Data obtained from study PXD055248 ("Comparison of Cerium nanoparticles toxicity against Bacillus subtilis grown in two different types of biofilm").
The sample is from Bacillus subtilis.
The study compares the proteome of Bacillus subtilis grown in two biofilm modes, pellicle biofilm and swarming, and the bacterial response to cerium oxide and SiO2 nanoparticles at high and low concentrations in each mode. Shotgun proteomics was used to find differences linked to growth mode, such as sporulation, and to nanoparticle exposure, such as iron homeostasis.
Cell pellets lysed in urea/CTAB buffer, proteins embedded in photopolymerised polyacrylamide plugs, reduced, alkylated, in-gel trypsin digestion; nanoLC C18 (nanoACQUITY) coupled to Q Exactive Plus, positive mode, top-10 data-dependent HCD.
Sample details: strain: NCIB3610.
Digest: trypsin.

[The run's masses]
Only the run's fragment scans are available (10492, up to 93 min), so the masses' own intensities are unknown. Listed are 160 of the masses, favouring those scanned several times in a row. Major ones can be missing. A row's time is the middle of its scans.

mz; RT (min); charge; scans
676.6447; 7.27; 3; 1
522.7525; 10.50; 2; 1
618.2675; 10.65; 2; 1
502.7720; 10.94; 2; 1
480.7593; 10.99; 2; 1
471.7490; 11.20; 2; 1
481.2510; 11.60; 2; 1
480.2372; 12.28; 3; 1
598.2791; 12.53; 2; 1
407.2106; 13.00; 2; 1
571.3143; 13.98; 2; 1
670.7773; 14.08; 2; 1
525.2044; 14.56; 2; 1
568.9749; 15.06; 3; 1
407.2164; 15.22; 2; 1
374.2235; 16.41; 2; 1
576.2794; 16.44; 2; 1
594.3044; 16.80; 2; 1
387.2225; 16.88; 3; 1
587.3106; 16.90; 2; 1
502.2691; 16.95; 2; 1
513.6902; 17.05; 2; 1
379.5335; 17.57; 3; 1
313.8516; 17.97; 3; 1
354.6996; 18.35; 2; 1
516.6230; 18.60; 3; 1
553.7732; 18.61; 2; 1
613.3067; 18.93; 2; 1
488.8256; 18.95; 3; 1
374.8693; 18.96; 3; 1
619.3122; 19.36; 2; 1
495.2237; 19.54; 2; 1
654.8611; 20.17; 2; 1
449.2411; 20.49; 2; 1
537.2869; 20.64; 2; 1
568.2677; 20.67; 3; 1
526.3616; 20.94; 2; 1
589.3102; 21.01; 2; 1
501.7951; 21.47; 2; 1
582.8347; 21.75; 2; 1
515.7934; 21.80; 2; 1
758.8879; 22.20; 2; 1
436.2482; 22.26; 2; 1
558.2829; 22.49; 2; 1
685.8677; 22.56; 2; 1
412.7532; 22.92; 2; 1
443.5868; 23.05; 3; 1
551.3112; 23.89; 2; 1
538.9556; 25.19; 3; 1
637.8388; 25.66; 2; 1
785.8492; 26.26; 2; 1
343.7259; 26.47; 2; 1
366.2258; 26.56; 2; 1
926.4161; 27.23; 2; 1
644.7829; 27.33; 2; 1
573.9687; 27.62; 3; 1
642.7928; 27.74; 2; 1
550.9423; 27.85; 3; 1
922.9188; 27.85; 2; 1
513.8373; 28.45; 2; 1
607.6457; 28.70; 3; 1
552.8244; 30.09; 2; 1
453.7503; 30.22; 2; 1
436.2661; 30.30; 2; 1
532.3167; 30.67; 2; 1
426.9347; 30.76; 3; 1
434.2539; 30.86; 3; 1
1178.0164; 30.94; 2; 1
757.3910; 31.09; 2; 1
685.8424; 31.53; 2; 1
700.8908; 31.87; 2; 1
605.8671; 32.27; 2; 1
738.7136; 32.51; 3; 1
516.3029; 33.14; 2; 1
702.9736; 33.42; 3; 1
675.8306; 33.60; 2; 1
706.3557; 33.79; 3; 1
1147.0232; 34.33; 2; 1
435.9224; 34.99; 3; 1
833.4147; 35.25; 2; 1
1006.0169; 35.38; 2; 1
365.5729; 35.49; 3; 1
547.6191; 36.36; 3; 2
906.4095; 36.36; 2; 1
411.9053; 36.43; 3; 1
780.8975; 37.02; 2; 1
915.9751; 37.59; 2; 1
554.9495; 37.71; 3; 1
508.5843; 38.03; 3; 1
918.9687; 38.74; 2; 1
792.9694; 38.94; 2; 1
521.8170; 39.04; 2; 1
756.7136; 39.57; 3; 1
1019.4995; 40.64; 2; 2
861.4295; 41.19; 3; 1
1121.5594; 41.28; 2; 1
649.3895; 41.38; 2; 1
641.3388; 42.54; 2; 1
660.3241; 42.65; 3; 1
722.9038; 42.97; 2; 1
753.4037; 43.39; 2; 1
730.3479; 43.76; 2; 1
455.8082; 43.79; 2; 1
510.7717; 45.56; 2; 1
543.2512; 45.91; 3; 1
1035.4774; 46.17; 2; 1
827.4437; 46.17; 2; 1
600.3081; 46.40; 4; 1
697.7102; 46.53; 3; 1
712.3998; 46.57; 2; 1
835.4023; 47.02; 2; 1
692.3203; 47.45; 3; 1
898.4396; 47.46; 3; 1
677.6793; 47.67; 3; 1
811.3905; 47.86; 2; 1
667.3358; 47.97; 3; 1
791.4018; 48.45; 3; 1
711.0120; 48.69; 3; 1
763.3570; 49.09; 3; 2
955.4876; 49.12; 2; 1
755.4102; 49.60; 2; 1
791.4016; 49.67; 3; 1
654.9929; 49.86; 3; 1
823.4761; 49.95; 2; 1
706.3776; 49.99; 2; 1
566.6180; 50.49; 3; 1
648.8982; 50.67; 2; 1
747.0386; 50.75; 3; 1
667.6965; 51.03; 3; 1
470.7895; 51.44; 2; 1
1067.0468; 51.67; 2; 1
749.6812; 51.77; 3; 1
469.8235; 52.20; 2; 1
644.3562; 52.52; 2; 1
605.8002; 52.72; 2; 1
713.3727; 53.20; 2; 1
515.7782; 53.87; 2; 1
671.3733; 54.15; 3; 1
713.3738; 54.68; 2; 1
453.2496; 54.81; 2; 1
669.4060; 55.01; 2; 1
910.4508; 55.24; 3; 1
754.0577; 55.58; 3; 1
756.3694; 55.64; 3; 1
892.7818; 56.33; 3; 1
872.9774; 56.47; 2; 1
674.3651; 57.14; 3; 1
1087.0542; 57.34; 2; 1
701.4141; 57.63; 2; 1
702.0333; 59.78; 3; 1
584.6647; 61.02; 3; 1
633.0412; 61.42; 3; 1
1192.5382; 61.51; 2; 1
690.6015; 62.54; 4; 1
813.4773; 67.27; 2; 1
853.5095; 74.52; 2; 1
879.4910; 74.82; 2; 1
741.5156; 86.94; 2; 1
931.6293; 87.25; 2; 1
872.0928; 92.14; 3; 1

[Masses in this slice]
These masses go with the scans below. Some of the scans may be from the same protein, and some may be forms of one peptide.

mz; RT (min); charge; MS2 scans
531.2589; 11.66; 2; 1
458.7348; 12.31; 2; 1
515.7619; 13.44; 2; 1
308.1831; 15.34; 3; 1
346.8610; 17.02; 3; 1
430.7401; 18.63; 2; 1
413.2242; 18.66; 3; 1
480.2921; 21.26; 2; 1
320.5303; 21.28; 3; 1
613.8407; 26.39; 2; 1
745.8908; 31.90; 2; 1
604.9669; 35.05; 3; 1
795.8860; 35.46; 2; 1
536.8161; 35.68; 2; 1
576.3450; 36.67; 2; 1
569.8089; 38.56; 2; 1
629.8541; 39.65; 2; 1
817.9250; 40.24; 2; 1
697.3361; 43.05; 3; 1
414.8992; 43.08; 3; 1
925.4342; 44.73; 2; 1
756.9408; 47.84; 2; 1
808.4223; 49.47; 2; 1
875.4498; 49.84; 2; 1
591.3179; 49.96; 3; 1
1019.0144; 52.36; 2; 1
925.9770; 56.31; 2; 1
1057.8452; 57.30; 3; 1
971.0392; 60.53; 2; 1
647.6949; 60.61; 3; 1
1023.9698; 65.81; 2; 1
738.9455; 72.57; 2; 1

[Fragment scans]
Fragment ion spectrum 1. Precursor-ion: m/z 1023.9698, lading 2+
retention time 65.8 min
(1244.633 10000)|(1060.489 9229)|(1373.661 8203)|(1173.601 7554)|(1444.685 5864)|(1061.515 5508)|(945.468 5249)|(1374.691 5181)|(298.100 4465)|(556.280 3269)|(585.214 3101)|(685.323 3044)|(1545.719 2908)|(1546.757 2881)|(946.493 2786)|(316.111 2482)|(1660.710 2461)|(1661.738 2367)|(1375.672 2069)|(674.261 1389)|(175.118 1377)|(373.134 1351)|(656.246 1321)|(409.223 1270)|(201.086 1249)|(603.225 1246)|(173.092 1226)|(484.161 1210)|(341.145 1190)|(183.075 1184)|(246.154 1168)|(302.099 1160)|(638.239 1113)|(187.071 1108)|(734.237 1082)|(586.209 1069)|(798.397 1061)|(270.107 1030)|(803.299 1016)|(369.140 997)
Annotation:
* 175.118 = y1 +R
* 246.154 = y2 +A
* 409.223 = y3 +Y
* 556.280 = y4 +F
* 685.323 = y5 +E
* 798.397 = y6 +L
* 945.468 = y7 +F
* 1060.489 = y8 +D
* 1173.601 = y9 +I
* 1244.633 = y10 +A
* 1373.661 = y11 +E
* 1444.685 = y12 +A
* 1545.719 = y13 +T
* 201.086 = b2 +EA
* 316.111 = b3 +D
* 603.225 = b6 +ADT
* 674.261 = b7 +A
* 803.299 = b8 +E
* 183.075 = b2-H2O
* 298.100 = b3-H2O
* 369.140 = b4-H2O
* 484.161 = b5-H2O
* 585.214 = b6-H2O
* 656.246 = b7-H2O
* 173.092 = a2
* 187.071 = internal AD
* 373.134 = internal ADAD
Suggested sequence: EADADTAEAIDFLEFYAR
P(correct): 0.99

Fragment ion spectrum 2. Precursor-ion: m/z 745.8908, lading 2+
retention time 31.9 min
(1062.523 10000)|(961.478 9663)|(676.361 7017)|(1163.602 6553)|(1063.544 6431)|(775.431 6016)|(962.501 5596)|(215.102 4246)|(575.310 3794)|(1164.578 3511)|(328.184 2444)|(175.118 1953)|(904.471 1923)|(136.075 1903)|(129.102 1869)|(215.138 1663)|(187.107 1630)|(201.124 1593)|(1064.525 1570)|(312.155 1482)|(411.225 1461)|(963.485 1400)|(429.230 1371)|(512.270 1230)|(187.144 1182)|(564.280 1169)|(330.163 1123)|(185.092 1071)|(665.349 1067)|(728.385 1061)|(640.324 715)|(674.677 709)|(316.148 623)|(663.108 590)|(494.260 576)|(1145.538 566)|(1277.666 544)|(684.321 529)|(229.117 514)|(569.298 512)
Annotation:
* 175.118 = y1 +R
* 575.310 = y5
* 676.361 = y6 +T
* 775.431 = y7 +V
* 904.471 = y8 +E
* 961.478 = y9 +G
* 1062.523 = y10 +T
* 1163.602 = y11 +T
* 215.102 = b2 +VD
* 328.184 = b3 +L
* 429.230 = b4 +T
* 411.225 = b4-H2O
* 512.270 = b5-H2O
* 569.298 = b6-H2O
* 187.107 = a2
* 187.144 = internal LT-CO
* 201.124 = internal VT
* 215.138 = internal LT
* 229.117 = internal DL
* 312.155 = internal DLT-H2O
* 330.163 = internal DLT
Suggested sequence: VDLTTGEVTGTIER
P(correct): 0.99

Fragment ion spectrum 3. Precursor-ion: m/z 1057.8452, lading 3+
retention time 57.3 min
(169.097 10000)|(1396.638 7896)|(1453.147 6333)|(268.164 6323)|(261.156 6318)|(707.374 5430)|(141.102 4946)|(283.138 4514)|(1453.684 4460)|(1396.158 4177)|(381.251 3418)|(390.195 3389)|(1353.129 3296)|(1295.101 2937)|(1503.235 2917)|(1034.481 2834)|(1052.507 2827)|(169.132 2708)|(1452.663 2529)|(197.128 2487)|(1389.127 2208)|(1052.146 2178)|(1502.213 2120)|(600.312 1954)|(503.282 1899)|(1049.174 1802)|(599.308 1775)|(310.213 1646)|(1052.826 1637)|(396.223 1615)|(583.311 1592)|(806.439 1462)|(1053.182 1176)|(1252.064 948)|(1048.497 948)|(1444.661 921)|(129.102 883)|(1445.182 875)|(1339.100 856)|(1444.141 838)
Annotation: no assignments
Suggested sequence: unassigned

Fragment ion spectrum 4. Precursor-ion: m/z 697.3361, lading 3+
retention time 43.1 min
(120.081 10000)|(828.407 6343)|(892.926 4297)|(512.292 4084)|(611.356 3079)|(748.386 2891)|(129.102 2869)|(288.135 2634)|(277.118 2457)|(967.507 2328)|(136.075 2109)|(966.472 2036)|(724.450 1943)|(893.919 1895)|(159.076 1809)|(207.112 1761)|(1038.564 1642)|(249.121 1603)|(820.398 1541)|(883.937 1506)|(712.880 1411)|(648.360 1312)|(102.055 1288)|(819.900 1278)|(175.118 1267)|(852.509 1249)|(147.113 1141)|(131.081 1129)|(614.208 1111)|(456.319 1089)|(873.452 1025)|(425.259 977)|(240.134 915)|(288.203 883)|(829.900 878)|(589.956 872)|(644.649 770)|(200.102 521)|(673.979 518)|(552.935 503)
Annotation:
* 175.118 = y1 +R
* 288.203 = y2 +L
* 425.259 = y3 +H
* 512.292 = y4 +S
* 611.356 = y5 +V
* 724.450 = y6 +L
* 852.509 = y7 +Q
* 1038.564 = y9 +AD
* 648.360 = y11^2+ +EK
* 712.880 = y12^2+ +E
* 748.386 = y13^2+ +A
* 828.407 = y14^2+ +C[Carbamidomethyl]
* 892.926 = y15^2+ +E
* 966.472 = y16^2+ +F
* 644.649 = y16^3+
* 159.076 = b2 +AS
* 819.900 = y14-NH3^2+
* 883.937 = y15-H2O^2+
* 288.135 = b3-H2O
* 131.081 = a2
* 249.121 = internal FE-CO
* 277.118 = internal FE
* 102.055 = immonium E
* 120.081 = immonium F
* 820.398 = y14-NH3^2+ iso1
Suggested sequence: ASFEC[Carbamidomethyl]AEEKADQLVSHLR
P(correct): 0.99

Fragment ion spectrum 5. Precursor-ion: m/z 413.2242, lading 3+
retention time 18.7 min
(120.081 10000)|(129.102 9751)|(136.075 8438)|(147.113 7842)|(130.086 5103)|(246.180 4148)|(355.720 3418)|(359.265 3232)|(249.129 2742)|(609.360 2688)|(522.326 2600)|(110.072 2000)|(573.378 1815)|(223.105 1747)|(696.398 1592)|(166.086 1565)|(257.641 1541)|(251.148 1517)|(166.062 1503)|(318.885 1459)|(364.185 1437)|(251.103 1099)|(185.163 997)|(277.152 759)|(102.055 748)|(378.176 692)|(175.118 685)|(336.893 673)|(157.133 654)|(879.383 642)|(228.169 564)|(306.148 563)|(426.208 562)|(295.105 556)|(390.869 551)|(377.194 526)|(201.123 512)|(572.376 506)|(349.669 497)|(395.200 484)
Annotation:
* 147.113 = y1 +K
* 246.180 = y2 +V
* 359.265 = y3 +L
* 522.326 = y4 +Y
* 609.360 = y5 +S
* 696.398 = y6 +S
* 395.200 = b3 +KHE
* 879.383 = b7
* 129.102 = y1-H2O
* 130.086 = y1-NH3
* 228.169 = y2-H2O
* 377.194 = b3-H2O
* 378.176 = b3-NH3
* 306.148 = b5-H2O^2+
* 349.669 = b6-H2O^2+
* 223.105 = internal SY-CO
* 251.103 = internal SY
* 277.152 = internal YL
* 364.185 = internal SYL
* 102.055 = immonium E
* 110.072 = immonium H
* 120.081 = immonium F
* 136.075 = immonium Y
Suggested sequence: KHEFSSYLVK
P(correct): 0.99

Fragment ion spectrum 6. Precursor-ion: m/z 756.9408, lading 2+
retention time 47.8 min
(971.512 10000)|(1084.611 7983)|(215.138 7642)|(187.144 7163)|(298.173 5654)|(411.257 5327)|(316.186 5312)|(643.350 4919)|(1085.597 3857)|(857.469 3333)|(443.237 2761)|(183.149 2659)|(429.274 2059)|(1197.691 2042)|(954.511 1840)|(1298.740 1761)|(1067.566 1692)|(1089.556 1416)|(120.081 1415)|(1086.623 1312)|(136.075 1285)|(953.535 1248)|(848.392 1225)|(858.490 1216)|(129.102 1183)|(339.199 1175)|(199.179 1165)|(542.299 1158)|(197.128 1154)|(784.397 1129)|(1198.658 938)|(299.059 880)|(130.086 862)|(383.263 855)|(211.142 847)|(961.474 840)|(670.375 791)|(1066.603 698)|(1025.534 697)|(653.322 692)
Annotation:
* 443.237 = y5
* 542.299 = y6 +V
* 643.350 = y7 +T
* 857.469 = y9 +TI
* 971.512 = y10 +N
* 1084.611 = y11 +I
* 1197.691 = y12 +I
* 1298.740 = y13 +T
* 215.138 = b2 +TL
* 316.186 = b3 +T
* 429.274 = b4 +I
* 954.511 = y10-NH3
* 1066.603 = y11-H2O
* 1067.566 = y11-NH3
* 197.128 = b2-H2O
* 298.173 = b3-H2O
* 411.257 = b4-H2O
* 187.144 = a2
Suggested sequence: TLTIINTITVGGGPR
P(correct): 0.99

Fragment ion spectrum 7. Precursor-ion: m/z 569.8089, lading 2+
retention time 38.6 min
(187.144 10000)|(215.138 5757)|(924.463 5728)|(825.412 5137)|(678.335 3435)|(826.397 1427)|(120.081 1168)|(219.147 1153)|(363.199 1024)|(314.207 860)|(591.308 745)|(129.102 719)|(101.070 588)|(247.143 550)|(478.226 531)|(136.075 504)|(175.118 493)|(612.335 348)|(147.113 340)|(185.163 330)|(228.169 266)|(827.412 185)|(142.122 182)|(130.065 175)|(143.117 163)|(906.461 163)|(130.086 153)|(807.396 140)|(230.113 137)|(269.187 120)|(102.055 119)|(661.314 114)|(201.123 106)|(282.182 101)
Annotation:
* 175.118 = y1 +R
* 363.199 = y3 +ST
* 478.226 = y4 +D
* 591.308 = y5 +L
* 678.335 = y6 +S
* 825.412 = y7 +F
* 924.463 = y8 +V
* 215.138 = b2 +TI
* 314.207 = b3 +V
* 661.314 = y6-NH3
* 807.396 = y7-H2O
* 906.461 = y8-H2O
* 187.144 = a2
* 201.123 = internal SL
* 219.147 = internal VF-CO
* 247.143 = internal VF
* 120.081 = immonium F
Suggested sequence: TIVFSLDSTR
P(correct): 0.99

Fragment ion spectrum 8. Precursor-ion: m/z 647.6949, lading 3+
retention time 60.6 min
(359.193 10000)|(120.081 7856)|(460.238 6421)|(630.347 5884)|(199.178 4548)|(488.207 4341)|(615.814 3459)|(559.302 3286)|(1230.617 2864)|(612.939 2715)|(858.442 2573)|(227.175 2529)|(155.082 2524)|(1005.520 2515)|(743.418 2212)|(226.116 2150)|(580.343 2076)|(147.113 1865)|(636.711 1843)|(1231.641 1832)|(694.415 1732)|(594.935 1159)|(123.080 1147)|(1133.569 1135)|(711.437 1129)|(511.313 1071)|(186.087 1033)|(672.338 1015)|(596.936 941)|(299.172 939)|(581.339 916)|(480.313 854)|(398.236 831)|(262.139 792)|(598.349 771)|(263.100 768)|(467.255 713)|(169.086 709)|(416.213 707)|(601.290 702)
Annotation:
* 147.113 = y1 +K
* 262.139 = y2 +D
* 359.193 = y3 +P
* 460.238 = y4 +T
* 559.302 = y5 +V
* 630.347 = y6 +A
* 743.418 = y7 +L
* 858.442 = y8 +D
* 1005.520 = y9 +F
* 1133.569 = y11 +GA
* 1230.617 = y12 +P
* 615.814 = y12^2+
* 227.175 = b2 +II
* 511.313 = b5 +ANV
* 598.349 = b6 +S
* 711.437 = b7 +L
* 580.343 = b6-H2O
* 581.339 = b6-NH3
* 694.415 = b7-NH3
* 199.178 = a2
* 155.082 = internal PG
* 186.087 = internal AN
* 226.116 = internal PGA
* 263.100 = internal FD
* 299.172 = internal IAN
* 398.236 = internal IANV
* 120.081 = immonium F
Suggested sequence: IIANVSLPGAFDLAVTPDK
P(correct): 0.99

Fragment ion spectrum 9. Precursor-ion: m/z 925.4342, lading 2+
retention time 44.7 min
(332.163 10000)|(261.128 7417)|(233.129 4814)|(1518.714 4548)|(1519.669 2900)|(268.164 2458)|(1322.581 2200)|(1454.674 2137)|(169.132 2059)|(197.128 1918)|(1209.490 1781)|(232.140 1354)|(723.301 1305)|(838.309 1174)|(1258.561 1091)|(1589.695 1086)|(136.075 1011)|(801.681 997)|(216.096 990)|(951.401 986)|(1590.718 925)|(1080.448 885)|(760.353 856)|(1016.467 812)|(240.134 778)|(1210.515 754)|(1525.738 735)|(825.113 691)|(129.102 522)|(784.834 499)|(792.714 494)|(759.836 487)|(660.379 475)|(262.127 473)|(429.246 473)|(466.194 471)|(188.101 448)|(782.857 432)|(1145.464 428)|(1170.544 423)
Annotation:
* 466.194 = y4
* 723.301 = y6 +QE
* 838.309 = y7 +D
* 951.401 = y8 +L
* 1080.448 = y9 +E
* 1209.490 = y10 +E
* 1322.581 = y11 +L
* 1518.714 = y13 +PV
* 261.128 = b2 +M[Oxidation]I
* 332.163 = b3 +A
* 129.102 = y1-H2O
* 1525.738 = y14-CH4SO
* 197.128 = b2-CH4SO
* 268.164 = b3-CH4SO
* 233.129 = a2
Suggested sequence: M[Oxidation]IAPVLEELDQEM[Oxidation]GDK
P(correct): 0.99

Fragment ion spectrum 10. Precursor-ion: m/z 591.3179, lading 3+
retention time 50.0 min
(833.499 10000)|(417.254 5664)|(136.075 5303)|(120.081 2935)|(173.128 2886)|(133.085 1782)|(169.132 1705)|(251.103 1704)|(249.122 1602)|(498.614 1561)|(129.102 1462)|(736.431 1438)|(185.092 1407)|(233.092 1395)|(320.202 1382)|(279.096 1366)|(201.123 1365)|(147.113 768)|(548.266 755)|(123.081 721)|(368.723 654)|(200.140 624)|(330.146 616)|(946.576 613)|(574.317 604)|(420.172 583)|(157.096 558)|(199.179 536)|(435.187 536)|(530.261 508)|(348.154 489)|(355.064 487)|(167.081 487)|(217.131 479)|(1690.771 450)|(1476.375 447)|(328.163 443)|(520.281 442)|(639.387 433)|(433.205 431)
Annotation:
* 639.387 = y5
* 320.202 = y5^2+
* 368.723 = y6^2+ +P
* 833.499 = y7 +P
* 417.254 = y7^2+
* 946.576 = y8 +I
* 279.096 = b2 +YD
* 251.103 = a2
* 348.154 = a3
* 157.096 = internal PS-CO
* 167.081 = internal PS-H2O
* 173.128 = internal SL-CO
* 185.092 = internal PS
* 201.123 = internal SL
* 435.187 = internal PSYS
* 548.266 = internal PSYSL
* 136.075 = immonium Y
Suggested sequence: YDPSYSLIPPHLTLR
P(correct): 0.90

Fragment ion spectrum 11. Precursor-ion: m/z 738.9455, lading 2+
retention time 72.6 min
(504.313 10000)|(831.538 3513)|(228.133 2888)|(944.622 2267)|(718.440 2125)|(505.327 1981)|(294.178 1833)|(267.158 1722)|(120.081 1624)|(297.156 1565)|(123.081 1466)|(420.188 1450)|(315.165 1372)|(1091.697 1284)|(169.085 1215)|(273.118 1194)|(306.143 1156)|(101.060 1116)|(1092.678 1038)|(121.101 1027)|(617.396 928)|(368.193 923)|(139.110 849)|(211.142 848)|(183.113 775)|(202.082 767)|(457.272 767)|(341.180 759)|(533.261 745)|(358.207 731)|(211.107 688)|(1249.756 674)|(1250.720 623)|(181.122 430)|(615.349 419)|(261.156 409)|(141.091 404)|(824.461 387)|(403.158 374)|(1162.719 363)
Annotation:
* 294.178 = y2 +FK
* 504.313 = y4 +PI
* 617.396 = y5 +I
* 718.440 = y6 +T
* 831.538 = y7 +I
* 944.622 = y8 +I
* 1091.697 = y9 +F
* 1162.719 = y10 +A
* 1249.756 = y11 +S
* 228.133 = b2 +IN
* 315.165 = b3 +S
* 211.107 = b2-NH3
* 297.156 = b3-H2O
* 368.193 = b4-H2O
* 202.082 = internal NS
* 211.142 = internal IP
* 273.118 = internal NSA
* 306.143 = internal SAF
* 420.188 = internal NSAF
* 120.081 = immonium F
Suggested sequence: INSAFIITIPIFK
P(correct): 0.99

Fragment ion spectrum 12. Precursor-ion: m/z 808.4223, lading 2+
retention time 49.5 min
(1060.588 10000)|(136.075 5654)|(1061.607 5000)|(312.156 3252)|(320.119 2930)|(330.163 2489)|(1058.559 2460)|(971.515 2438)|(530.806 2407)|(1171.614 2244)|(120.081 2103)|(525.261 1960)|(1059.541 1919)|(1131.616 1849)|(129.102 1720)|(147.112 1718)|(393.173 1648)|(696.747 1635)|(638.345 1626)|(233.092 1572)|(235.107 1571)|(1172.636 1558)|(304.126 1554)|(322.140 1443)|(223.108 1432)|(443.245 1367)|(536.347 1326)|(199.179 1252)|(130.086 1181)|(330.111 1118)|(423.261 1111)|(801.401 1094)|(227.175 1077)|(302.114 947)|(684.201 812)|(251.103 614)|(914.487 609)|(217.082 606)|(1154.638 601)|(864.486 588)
Annotation:
* 147.112 = y1 +K
* 423.261 = y3 +YI
* 536.347 = y4 +I
* 864.486 = y7 +N[Deamidated]NV
* 530.806 = y9^2+ +PV
* 251.103 = b2 +YS
* 129.102 = y1-H2O
* 130.086 = y1-NH3
* 233.092 = b2-H2O
* 320.119 = b3-H2O
* 223.108 = a2
* 235.107 = internal SF
* 312.156 = internal PVN[Deamidated]
* 322.140 = internal SSF
* 120.081 = immonium F
* 136.075 = immonium Y
Suggested sequence: YSSFAPVN[Deamidated]NVIYIK
P(correct): 0.45
Next best: YSSFAPVNN[Deamidated]VIYIK (0.40)
The site of the modification is ambiguous.

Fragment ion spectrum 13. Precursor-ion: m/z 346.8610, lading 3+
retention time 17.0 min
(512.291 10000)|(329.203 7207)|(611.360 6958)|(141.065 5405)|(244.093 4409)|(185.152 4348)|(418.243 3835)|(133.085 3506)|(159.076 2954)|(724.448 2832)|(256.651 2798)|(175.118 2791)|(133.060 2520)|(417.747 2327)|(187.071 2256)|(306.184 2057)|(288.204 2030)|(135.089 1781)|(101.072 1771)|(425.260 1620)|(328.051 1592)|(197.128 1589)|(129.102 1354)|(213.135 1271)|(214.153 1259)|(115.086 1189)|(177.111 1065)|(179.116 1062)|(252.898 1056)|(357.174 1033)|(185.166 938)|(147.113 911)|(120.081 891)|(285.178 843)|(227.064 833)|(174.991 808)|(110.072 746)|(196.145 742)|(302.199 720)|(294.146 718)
Relative to scan 4, this peptide measures about 1051.43 Da lighter. Recurring here: that scan's y1, y2, y3, y4, y5 and y6.
Annotation:
* 175.118 = y1 +R
* 288.204 = y2 +L
* 425.260 = y3 +H
* 213.135 = y3^2+
* 512.291 = y4 +S
* 256.651 = y4^2+
* 611.360 = y5 +V
* 306.184 = y5^2+
* 724.448 = y6 +L
* 187.071 = b2 +AD
* 417.747 = y7-H2O^2+
* 418.243 = y7-NH3^2+
* 159.076 = a2
* 244.093 = internal DQ
* 357.174 = internal DQL
* 101.072 = immonium Q
* 110.072 = immonium H
Suggested sequence: ADQLVSHLR
P(correct): 0.99

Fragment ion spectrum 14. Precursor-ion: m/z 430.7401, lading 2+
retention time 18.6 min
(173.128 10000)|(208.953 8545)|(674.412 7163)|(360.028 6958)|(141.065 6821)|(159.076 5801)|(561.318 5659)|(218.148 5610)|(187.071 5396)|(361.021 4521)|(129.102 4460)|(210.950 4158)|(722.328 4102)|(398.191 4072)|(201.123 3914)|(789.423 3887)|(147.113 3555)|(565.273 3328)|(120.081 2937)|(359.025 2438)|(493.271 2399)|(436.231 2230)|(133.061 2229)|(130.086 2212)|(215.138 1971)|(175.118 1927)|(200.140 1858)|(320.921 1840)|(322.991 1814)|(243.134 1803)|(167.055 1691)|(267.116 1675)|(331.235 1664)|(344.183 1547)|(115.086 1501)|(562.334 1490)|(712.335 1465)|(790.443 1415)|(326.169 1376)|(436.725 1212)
Annotation:
* 147.113 = y1 +K
* 218.148 = y2 +A
* 331.235 = y3 +I
* 561.318 = y5 +ET
* 674.412 = y6 +L
* 789.423 = y7 +D
* 187.071 = b2 +AD
* 129.102 = y1-H2O
* 130.086 = y1-NH3
* 200.140 = y2-H2O
* 201.123 = y2-NH3
* 159.076 = a2
* 326.169 = internal LET-H2O
* 344.183 = internal LET
Suggested sequence: ADLETIAK
P(correct): 0.95

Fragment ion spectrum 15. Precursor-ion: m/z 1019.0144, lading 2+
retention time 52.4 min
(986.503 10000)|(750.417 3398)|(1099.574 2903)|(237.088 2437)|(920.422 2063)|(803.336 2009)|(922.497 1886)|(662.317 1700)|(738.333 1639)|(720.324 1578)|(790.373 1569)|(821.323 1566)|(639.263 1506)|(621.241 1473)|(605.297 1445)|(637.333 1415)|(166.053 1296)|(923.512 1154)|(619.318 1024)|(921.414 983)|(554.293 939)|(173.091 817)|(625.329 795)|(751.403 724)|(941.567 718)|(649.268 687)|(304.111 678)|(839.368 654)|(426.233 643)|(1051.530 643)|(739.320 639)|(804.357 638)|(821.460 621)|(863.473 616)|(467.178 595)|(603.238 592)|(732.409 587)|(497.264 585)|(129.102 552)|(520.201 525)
Annotation:
* 166.053 = y1 +M[Oxidation]
* 237.088 = y2 +A
* 605.297 = y6
* 662.317 = y7 +G
* 790.373 = y9 +GA
* 986.503 = y11 +PV
* 1099.574 = y12 +I
* 304.111 = b3 +TSD
* 467.178 = b4 +Y
* 639.263 = b6 +TA
* 738.333 = b7 +V
* 839.368 = b8 +T
* 1051.530 = b10 +VI
* 173.091 = y2-CH4SO
* 922.497 = y11-CH4SO
* 621.241 = b6-H2O
* 720.324 = b7-H2O
* 920.422 = b9-H2O
Suggested sequence: TSDYTAVTVIPVGAGPSAIAM[Oxidation]
P(correct): 0.99

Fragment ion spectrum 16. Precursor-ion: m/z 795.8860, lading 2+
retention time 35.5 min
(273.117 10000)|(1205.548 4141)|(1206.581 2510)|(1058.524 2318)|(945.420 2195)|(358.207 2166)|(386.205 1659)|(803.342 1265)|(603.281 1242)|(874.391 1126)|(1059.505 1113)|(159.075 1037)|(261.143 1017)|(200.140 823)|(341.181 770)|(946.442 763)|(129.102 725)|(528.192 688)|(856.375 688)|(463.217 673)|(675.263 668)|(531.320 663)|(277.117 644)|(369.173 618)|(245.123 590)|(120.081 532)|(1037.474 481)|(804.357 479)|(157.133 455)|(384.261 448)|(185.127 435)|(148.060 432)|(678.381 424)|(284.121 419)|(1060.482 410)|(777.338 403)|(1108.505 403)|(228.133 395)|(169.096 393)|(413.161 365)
Annotation: no assignments
Suggested sequence: unassigned

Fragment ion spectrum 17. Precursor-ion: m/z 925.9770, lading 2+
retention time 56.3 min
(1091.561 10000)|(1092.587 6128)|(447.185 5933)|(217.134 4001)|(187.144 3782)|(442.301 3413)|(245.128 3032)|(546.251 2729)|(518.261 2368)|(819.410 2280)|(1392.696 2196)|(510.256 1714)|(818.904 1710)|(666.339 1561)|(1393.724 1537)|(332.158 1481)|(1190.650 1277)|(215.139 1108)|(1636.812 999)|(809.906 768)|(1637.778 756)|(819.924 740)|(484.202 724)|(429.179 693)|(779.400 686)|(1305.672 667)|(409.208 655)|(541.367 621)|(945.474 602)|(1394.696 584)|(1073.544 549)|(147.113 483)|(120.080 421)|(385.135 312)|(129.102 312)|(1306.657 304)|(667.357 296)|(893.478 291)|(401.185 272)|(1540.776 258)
Annotation:
* 147.113 = y1 +K
* 409.208 = y3 +FD
* 510.256 = y4 +T
* 666.339 = y6 +GV
* 893.478 = y8 +NL
* 1091.561 = y10 +PT
* 1190.650 = y11 +V
* 1305.672 = y12 +D
* 1392.696 = y13 +S
* 1636.812 = y15 +PF
* 818.904 = y15^2+
* 215.139 = b2 +TI
* 129.102 = y1-H2O
* 1073.544 = y10-H2O
* 809.906 = y15-H2O^2+
* 187.144 = a2
* 217.134 = internal PF-CO
* 245.128 = internal PF
* 332.158 = internal PFS
* 447.185 = internal PFSD
* 120.080 = immonium F
* 819.410 = y15^2+ iso1
Suggested sequence: TIPFSDVPTNLGVTFDK
P(correct): 0.99

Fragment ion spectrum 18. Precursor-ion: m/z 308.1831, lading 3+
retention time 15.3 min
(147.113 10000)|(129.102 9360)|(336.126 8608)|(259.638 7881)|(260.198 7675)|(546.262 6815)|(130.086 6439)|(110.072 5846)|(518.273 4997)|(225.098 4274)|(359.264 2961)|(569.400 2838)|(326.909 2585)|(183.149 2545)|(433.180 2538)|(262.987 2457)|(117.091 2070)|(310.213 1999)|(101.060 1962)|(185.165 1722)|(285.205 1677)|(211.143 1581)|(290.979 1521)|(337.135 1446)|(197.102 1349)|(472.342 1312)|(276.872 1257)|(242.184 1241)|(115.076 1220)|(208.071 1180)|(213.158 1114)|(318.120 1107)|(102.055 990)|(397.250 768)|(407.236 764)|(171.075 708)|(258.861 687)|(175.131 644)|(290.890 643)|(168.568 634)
Annotation:
* 147.113 = y1 +K
* 260.198 = y2 +L
* 359.264 = y3 +V
* 472.342 = y4 +L
* 569.400 = y5 +P
* 285.205 = y5^2+
* 397.250 = y7^2+ +SH
* 129.102 = y1-H2O
* 130.086 = y1-NH3
* 336.126 = b3-H2O
* 168.568 = b3-H2O^2+
* 433.180 = b4-H2O
* 546.262 = b5-H2O
* 102.055 = a1
* 183.149 = internal PL-CO
* 185.165 = internal LV-CO
* 197.102 = internal SH-CO
* 211.143 = internal PL
* 213.158 = internal LV
* 225.098 = internal SH
* 310.213 = internal PLV
* 110.072 = immonium H
Suggested sequence: ESHPLVLK
P(correct): 0.99

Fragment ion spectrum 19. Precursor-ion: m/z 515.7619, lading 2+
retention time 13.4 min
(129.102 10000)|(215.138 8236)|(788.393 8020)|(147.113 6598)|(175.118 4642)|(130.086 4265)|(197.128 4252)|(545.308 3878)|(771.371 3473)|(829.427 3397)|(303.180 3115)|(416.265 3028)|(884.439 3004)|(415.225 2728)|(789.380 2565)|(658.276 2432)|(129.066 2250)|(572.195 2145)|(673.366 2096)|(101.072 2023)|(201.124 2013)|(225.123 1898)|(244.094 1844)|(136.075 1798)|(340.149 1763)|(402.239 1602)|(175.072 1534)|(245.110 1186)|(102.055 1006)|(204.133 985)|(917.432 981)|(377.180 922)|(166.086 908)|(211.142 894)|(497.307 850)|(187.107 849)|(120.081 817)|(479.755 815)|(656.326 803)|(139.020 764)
Annotation:
* 175.118 = y1 +R
* 303.180 = y2 +Q
* 416.265 = y3 +L
* 545.308 = y4 +E
* 788.393 = y6 +NE
* 917.432 = y7 +E
* 771.371 = y6-NH3
* 225.123 = b2-H2O
* 340.149 = b3-NH3
* 215.138 = a2
* 101.072 = immonium Q
* 102.055 = immonium E
Suggested sequence: IENEELQR
P(correct): 0.65
Next best: INEEELQR (0.10)
Two adjacent residues could be the other way round.

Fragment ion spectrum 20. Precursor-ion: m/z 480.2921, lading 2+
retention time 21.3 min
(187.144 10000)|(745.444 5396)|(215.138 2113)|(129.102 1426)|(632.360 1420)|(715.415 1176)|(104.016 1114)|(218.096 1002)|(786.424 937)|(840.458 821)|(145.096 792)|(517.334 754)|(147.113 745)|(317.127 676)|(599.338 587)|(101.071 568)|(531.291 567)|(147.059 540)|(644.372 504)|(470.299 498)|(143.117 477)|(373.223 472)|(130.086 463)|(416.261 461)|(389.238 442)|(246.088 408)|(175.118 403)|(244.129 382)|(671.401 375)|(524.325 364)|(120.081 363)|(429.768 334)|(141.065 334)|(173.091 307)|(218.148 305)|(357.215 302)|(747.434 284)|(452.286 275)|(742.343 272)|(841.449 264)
Annotation:
* 147.113 = y1 +K
* 389.238 = y3 +LE
* 517.334 = y4 +K
* 632.360 = y5 +D
* 745.444 = y6 +I
* 373.223 = y6^2+
* 429.768 = y7^2+ +I
* 215.138 = b2 +TI
* 129.102 = y1-H2O
* 130.086 = y1-NH3
* 187.144 = a2
* 244.129 = internal DK
* 357.215 = internal IDK
* 470.299 = internal IIDK
Suggested sequence: TIIDKLEK
P(correct): 0.99

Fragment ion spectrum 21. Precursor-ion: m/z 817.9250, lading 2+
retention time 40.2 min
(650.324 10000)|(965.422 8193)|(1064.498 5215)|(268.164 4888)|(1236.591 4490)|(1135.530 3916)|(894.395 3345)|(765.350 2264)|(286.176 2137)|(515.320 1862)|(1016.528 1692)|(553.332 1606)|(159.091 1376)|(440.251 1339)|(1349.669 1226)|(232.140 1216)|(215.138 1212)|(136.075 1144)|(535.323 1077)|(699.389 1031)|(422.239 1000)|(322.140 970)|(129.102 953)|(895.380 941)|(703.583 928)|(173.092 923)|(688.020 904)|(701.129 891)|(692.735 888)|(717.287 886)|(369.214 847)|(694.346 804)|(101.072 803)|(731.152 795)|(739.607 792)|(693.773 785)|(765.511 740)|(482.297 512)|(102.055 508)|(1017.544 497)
Annotation:
* 232.140 = y2 +GR
* 650.324 = y6
* 765.350 = y7 +D
* 894.395 = y8 +E
* 965.422 = y9 +A
* 1064.498 = y10 +V
* 1135.530 = y11 +A
* 1236.591 = y12 +T
* 1349.669 = y13 +L
* 173.092 = b2 +AT
* 286.176 = b3 +I
* 268.164 = b3-H2O
* 482.297 = b5-H2O
* 553.332 = b6-H2O
* 215.138 = internal TI
* 322.140 = internal TGY
* 102.055 = immonium E
* 136.075 = immonium Y
Suggested sequence: ATILTAVAEDPTGYGR
P(correct): 0.99

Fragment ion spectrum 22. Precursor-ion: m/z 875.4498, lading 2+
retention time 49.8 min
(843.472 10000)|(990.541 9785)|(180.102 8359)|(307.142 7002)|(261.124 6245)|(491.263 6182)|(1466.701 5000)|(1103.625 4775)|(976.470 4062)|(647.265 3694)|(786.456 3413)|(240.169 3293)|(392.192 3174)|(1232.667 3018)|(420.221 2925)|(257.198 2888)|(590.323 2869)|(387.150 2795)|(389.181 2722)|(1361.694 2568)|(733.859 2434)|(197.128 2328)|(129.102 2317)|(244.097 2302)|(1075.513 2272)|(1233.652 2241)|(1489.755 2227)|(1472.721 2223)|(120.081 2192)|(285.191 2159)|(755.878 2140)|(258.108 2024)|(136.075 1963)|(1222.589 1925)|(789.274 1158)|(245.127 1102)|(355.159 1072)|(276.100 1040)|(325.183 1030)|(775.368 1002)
Annotation:
* 307.142 = y2 +C[Carbamidomethyl]K
* 420.221 = y3 +I
* 491.263 = y4 +A
* 590.323 = y5 +V
* 786.456 = y7 +PV
* 843.472 = y8 +G
* 990.541 = y9 +F
* 1103.625 = y10 +I
* 1232.667 = y11 +E
* 1361.694 = y12 +E
* 1489.755 = y13 +Q
* 261.124 = b2 +LM[Oxidation]
* 389.181 = b3 +Q
* 647.265 = b5 +EE
* 129.102 = y1-H2O
* 1472.721 = y13-NH3
* 197.128 = b2-CH4SO
* 325.183 = b3-CH4SO
* 258.108 = internal QE
* 276.100 = internal M[Oxidation]Q
* 387.150 = internal QEE
* 120.081 = immonium F
Suggested sequence: LM[Oxidation]QEEIFGPVVAIC[Carbamidomethyl]K
P(correct): 0.99

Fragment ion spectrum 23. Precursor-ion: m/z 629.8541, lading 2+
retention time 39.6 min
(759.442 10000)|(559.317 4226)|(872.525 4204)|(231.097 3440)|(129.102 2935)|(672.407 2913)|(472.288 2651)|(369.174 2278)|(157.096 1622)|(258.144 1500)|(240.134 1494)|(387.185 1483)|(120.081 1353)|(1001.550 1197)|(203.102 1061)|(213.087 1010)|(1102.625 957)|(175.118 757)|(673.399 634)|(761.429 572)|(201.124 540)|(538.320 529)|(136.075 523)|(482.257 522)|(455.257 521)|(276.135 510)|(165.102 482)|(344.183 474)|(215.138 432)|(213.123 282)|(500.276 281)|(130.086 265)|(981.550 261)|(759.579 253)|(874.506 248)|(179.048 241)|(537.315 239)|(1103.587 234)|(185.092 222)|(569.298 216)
Annotation:
* 175.118 = y1 +R
* 472.288 = y4 +PLS
* 559.317 = y5 +S
* 672.407 = y6 +L
* 759.442 = y7 +S
* 872.525 = y8 +I
* 1001.550 = y9 +E
* 1102.625 = y10 +T
* 157.096 = b2 +GV
* 258.144 = b3 +T
* 387.185 = b4 +E
* 500.276 = b5 +I
* 455.257 = y4-NH3
* 240.134 = b3-H2O
* 369.174 = b4-H2O
* 482.257 = b5-H2O
* 569.298 = b6-H2O
* 129.102 = a2
* 185.092 = internal SP
* 201.124 = internal VT
* 203.102 = internal TE-CO
* 213.087 = internal TE-H2O
* 231.097 = internal TE
* 344.183 = internal TEI
Suggested sequence: GVTEISLSPLSR
P(correct): 0.99

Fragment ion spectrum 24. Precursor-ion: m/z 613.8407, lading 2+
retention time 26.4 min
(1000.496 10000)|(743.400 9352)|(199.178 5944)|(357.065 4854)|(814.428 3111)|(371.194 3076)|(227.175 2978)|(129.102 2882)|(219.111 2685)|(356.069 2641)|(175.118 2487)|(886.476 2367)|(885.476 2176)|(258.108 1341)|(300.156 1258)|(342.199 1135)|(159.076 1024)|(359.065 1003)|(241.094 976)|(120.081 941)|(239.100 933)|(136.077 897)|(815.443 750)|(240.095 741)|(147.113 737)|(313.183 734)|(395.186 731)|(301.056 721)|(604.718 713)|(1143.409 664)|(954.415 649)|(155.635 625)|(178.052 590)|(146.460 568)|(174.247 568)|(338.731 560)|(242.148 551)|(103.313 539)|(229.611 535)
Annotation:
* 175.118 = y1 +R
* 743.400 = y6
* 814.428 = y7 +A
* 885.476 = y8 +A
* 1000.496 = y9 +D
* 227.175 = b2 +IL
* 342.199 = b3 +D
* 199.178 = a2
* 258.108 = internal DAA
* 300.156 = internal LDA
* 886.476 = y8 iso1
Suggested sequence: ILDAAPQTLER
P(correct): 0.99

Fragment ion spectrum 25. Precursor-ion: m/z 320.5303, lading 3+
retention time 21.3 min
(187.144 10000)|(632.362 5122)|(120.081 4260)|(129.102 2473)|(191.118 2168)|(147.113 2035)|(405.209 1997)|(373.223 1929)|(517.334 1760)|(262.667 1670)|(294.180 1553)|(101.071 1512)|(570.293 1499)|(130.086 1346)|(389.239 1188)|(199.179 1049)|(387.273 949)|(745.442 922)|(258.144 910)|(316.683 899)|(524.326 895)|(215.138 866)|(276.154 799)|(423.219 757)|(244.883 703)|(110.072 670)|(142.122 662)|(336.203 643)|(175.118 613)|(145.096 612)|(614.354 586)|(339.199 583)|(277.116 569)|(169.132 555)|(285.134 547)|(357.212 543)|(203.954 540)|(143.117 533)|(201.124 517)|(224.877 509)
The same neutral mass as scan 20, at another charge and at about the same time. The peaks in common include that scan's b2, y1, y3, y4, y5, y6 and y6^2+.
Annotation:
* 147.113 = y1 +K
* 276.154 = y2 +E
* 389.239 = y3 +L
* 517.334 = y4 +K
* 632.362 = y5 +D
* 316.683 = y5^2+
* 745.442 = y6 +I
* 373.223 = y6^2+
* 215.138 = b2 +TI
* 129.102 = y1-H2O
* 130.086 = y1-NH3
* 258.144 = y2-H2O
* 614.354 = y5-H2O
* 187.144 = a2
* 357.212 = internal IDK
Suggested sequence: TIIDKLEK
P(correct): 0.99

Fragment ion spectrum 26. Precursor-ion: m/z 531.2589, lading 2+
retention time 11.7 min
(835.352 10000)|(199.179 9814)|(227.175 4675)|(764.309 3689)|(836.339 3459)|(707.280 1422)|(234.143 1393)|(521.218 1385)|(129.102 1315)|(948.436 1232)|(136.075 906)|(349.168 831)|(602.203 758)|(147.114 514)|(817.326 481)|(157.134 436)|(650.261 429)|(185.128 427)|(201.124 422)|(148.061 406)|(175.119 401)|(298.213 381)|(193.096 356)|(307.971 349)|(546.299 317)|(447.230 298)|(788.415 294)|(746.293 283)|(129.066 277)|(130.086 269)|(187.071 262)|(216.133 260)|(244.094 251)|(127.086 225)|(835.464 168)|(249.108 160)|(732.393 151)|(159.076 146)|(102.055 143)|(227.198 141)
Annotation:
* 147.114 = y1 +K
* 234.143 = y2 +S
* 349.168 = y3 +D
* 521.218 = y5 +GD
* 650.261 = y6 +E
* 707.280 = y7 +G
* 764.309 = y8 +G
* 835.352 = y9 +A
* 948.436 = y10 +L
* 227.175 = b2 +LL
* 298.213 = b3 +A
* 129.102 = y1-H2O
* 130.086 = y1-NH3
* 216.133 = y2-H2O
* 746.293 = y8-H2O
* 817.326 = y9-H2O
* 199.179 = a2
* 129.066 = internal AG
* 157.134 = internal LA-CO
* 159.076 = internal GE-CO
* 185.128 = internal LA
* 187.071 = internal GE
* 244.094 = internal GGE
* 102.055 = immonium E
Suggested sequence: LLAGGEGDDSK
P(correct): 0.99

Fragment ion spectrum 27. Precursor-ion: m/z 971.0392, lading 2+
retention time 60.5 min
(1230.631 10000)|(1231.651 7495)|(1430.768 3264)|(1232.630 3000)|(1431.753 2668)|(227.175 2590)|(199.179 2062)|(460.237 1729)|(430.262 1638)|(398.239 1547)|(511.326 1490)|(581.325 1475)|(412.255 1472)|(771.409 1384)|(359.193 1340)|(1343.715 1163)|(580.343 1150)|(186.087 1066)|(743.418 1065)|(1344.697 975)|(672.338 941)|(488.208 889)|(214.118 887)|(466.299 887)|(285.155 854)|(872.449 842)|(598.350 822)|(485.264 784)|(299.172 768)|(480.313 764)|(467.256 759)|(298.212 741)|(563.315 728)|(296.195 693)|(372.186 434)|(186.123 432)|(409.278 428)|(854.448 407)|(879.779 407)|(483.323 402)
Same neutral mass as scan 8, at another charge and at about the same time. Recurring here: scan 8's b2, b5, b6, y3, y4, y7 and y12.
Annotation:
* 359.193 = y3 +PDK
* 460.237 = y4 +T
* 743.418 = y7 +LAV
* 1230.631 = y12
* 1343.715 = y13 +L
* 1430.768 = y14 +S
* 227.175 = b2 +II
* 298.212 = b3 +A
* 412.255 = b4 +N
* 511.326 = b5 +V
* 598.350 = b6 +S
* 580.343 = b6-H2O
* 581.325 = b6-NH3
* 199.179 = a2
* 186.087 = internal AN
* 186.123 = internal NV-CO
* 214.118 = internal NV
* 285.155 = internal ANV
* 299.172 = internal IAN
* 372.186 = internal ANVS
* 398.239 = internal IANV
Suggested sequence: IIANVSLPGAFDLAVTPDK
P(correct): 0.99

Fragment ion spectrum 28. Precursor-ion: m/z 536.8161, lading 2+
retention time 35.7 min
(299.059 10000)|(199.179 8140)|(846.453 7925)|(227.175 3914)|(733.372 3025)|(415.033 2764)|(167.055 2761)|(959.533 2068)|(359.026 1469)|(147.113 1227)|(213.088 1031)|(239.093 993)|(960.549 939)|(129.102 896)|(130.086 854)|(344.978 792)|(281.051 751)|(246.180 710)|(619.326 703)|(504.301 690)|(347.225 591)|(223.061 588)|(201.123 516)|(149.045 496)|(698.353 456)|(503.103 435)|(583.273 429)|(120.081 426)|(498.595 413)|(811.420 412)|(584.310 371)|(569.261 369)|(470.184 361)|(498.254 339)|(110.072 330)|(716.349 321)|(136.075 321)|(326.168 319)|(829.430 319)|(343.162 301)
Annotation:
* 147.113 = y1 +K
* 846.453 = y7
* 959.533 = y8 +L
* 227.175 = b2 +LL
* 129.102 = y1-H2O
* 130.086 = y1-NH3
* 829.430 = y7-NH3
* 199.179 = a2
Suggested sequence: LLEKEALEK
P(correct): 0.40

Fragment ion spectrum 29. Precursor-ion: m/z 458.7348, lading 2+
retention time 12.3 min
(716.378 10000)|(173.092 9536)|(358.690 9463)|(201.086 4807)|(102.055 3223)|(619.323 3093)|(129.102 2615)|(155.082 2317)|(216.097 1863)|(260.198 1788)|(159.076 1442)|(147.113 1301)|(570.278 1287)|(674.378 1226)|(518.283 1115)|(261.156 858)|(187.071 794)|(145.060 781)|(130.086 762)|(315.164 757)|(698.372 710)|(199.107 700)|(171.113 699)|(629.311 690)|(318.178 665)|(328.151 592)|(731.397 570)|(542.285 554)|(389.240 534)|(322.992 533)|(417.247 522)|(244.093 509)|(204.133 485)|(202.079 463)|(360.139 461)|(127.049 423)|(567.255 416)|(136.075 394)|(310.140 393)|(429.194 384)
Annotation:
* 147.113 = y1 +K
* 260.198 = y2 +L
* 389.240 = y3 +E
* 518.283 = y4 +E
* 619.323 = y5 +T
* 716.378 = y6 +P
* 358.690 = y6^2+
* 201.086 = b2 +AE
* 129.102 = y1-H2O
* 130.086 = y1-NH3
* 698.372 = y6-H2O
* 173.092 = a2
* 171.113 = internal PT-CO
* 199.107 = internal PT
* 310.140 = internal EPT-H2O
* 328.151 = internal EPT
* 360.139 = internal TEE
* 570.278 = internal PTEEL
* 102.055 = immonium E
Suggested sequence: AEPTEELK
P(correct): 0.99

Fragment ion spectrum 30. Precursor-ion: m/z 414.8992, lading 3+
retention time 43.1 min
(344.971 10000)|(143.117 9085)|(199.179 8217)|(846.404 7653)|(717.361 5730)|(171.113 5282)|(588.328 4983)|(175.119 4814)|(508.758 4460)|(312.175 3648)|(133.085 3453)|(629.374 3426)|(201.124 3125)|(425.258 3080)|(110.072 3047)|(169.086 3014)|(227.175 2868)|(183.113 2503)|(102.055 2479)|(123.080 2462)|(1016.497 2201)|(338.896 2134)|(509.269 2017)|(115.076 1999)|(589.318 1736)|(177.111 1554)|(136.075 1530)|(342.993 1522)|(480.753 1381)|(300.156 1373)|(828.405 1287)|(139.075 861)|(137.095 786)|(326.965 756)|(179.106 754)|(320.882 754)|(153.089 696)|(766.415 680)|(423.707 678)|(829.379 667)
Annotation:
* 175.119 = y1 +R
* 312.175 = y2 +H
* 425.258 = y3 +L
* 588.328 = y4 +Y
* 717.361 = y5 +E
* 846.404 = y6 +E
* 423.707 = y6^2+
* 1016.497 = y8 +GL
* 508.758 = y8^2+
* 227.175 = b2 +IL
* 828.405 = y6-H2O
* 829.379 = y6-NH3
* 199.179 = a2
* 143.117 = internal LG-CO
* 171.113 = internal LG
* 300.156 = internal GLE
* 102.055 = immonium E
* 110.072 = immonium H
* 136.075 = immonium Y
Suggested sequence: ILGLEEYLHR
P(correct): 0.99

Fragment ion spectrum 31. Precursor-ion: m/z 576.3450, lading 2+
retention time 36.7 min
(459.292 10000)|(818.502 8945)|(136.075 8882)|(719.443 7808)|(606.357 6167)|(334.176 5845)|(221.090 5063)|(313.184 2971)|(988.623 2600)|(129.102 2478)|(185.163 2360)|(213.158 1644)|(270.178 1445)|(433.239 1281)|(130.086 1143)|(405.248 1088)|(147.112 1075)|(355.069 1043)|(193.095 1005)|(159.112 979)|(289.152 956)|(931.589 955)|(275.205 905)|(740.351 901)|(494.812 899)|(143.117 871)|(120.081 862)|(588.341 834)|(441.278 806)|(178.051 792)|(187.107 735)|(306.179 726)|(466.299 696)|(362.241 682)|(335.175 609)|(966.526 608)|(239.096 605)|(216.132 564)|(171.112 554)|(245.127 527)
Annotation:
* 147.112 = y1 +K
* 275.205 = y2 +K
* 362.241 = y3 +S
* 459.292 = y4 +P
* 606.357 = y5 +F
* 719.443 = y6 +L
* 818.502 = y7 +V
* 931.589 = y8 +I
* 466.299 = y8^2+
* 988.623 = y9 +G
* 494.812 = y9^2+
* 221.090 = b2 +YG
* 334.176 = b3 +I
* 433.239 = b4 +V
* 129.102 = y1-H2O
* 130.086 = y1-NH3
* 441.278 = y4-H2O
* 588.341 = y5-H2O
* 193.095 = a2
* 306.179 = a3
* 405.248 = a4
* 143.117 = internal GI-CO
* 171.112 = internal GI
* 185.163 = internal IV-CO
* 213.158 = internal IV
* 216.132 = internal SK
* 245.127 = internal FP
* 270.178 = internal GIV
* 313.184 = internal PSK
* 120.081 = immonium F
* 136.075 = immonium Y
Suggested sequence: YGIVLFPSKK
P(correct): 0.99

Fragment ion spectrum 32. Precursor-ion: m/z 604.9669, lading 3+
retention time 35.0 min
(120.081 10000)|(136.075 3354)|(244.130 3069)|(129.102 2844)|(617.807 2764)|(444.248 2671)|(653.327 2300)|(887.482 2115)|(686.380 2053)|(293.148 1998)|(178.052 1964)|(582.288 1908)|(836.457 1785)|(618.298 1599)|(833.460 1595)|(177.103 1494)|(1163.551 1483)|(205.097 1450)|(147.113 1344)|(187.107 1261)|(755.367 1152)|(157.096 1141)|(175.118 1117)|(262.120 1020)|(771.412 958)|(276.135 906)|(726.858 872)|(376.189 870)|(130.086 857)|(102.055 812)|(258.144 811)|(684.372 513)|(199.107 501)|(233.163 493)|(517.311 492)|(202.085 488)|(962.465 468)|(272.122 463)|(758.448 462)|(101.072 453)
Annotation:
* 147.113 = y1 +K
* 444.248 = y4 +PAE
* 686.380 = y7 +GGK
* 833.460 = y8 +F
* 1163.551 = y12
* 582.288 = y12^2+
* 617.807 = y13^2+ +A
* 653.327 = y14^2+ +A
* 726.858 = y15^2+ +F
* 755.367 = y16^2+ +G
* 157.096 = b2 +VG
* 130.086 = y1-NH3
* 258.144 = y2-H2O
* 129.102 = a2
* 177.103 = internal GF-CO
* 205.097 = internal GF
* 262.120 = internal GFG
* 276.135 = internal GFA
* 102.055 = immonium E
* 120.081 = immonium F
Suggested sequence: VGFGFAAGGSEFGGKPAEK
P(correct): 0.99

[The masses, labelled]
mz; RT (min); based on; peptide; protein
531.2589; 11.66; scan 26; LLAGGEGDDSK; rocA
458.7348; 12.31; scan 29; AEPTEELK; yjcG
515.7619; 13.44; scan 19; IENEELQR (uncertain); -
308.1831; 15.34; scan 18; ESHPLVLK; yjcG
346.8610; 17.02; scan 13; ADQLVSHLR; yjcG
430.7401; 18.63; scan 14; ADLETIAK; yugG
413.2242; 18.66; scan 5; KHEFSSYLVK; rocA
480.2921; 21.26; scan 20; TIIDKLEK; yugG
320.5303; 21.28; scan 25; TIIDKLEK; yugG
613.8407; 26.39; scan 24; ILDAAPQTLER; ytfJ
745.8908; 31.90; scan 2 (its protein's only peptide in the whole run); VDLTTGEVTGTIER; ywhK (rests on one peptide)
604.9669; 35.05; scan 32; VGFGFAAGGSEFGGKPAEK; ytfJ
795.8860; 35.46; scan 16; unknown; -
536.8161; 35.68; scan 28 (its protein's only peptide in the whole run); LLEKEALEK (only a guess); Uncharacterized protein (A0A0D1L499), if the peptide is right (rests on one peptide)
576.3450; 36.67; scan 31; YGIVLFPSKK; yjcG
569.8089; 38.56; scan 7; TIVFSLDSTR; ywhL
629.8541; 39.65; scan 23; GVTEISLSPLSR; ywhL
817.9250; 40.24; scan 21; ATILTAVAEDPTGYGR; glmU
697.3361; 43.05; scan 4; ASFEC[Carbamidomethyl]AEEKADQLVSHLR; yjcG
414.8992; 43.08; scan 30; ILGLEEYLHR; msmX
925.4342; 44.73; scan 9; M[Oxidation]IAPVLEELDQEM[Oxidation]GDK; trxA
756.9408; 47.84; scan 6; TLTIINTITVGGGPR; ywhL
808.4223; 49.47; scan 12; YSSFAPVN[Deamidated]NVIYIK (site uncertain); yjcG
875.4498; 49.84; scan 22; LM[Oxidation]QEEIFGPVVAIC[Carbamidomethyl]K; rocA
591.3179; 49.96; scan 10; YDPSYSLIPPHLTLR; yjcG
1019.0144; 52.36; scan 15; TSDYTAVTVIPVGAGPSAIAM[Oxidation]; ywhL
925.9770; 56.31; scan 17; TIPFSDVPTNLGVTFDK; ywhL
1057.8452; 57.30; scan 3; unknown; -
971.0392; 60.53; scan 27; IIANVSLPGAFDLAVTPDK; ywhL
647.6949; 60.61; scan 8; IIANVSLPGAFDLAVTPDK; ywhL
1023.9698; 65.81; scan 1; EADADTAEAIDFLEFYAR; rocA
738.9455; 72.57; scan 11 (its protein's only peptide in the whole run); INSAFIITIPIFK; yceH (rests on one peptide)

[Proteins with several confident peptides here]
- Scans 1, 5, 22 and 26: 4 peptides of 1-pyrroline-5-carboxylate dehydrogenase (rocA, P39634). These scans cover residues 112-121, 129-146, 384-394 and 412-426 of its 515 residues.
- Scans 4, 10, 12, 13, 18, 29 and 31: 7 peptides of Putative phosphoesterase YjcG (yjcG, O31629). These scans cover residues 3-12, 24-56, 61-68 and 72-93 of its 171 residues.
- Scans 6, 7, 8, 15, 17, 23 and 27: 6 peptides of Uncharacterized protein YwhL (ywhL, P71004). These scans cover residues 189-205, 225-239, 343-354, 367-376, 402-420 and 438-458 of its 458 residues.
- Scans 14, 20 and 25: 2 peptides of Uncharacterized HTH-type transcriptional regulator YugG (yugG, O05236). These scans cover residues 20-27 and 38-45 of its 166 residues.
- Scans 24 and 32: 2 peptides of Uncharacterized spore protein YtfJ (ytfJ, O34806). These scans cover residues 45-63 and 115-125 of its 151 residues.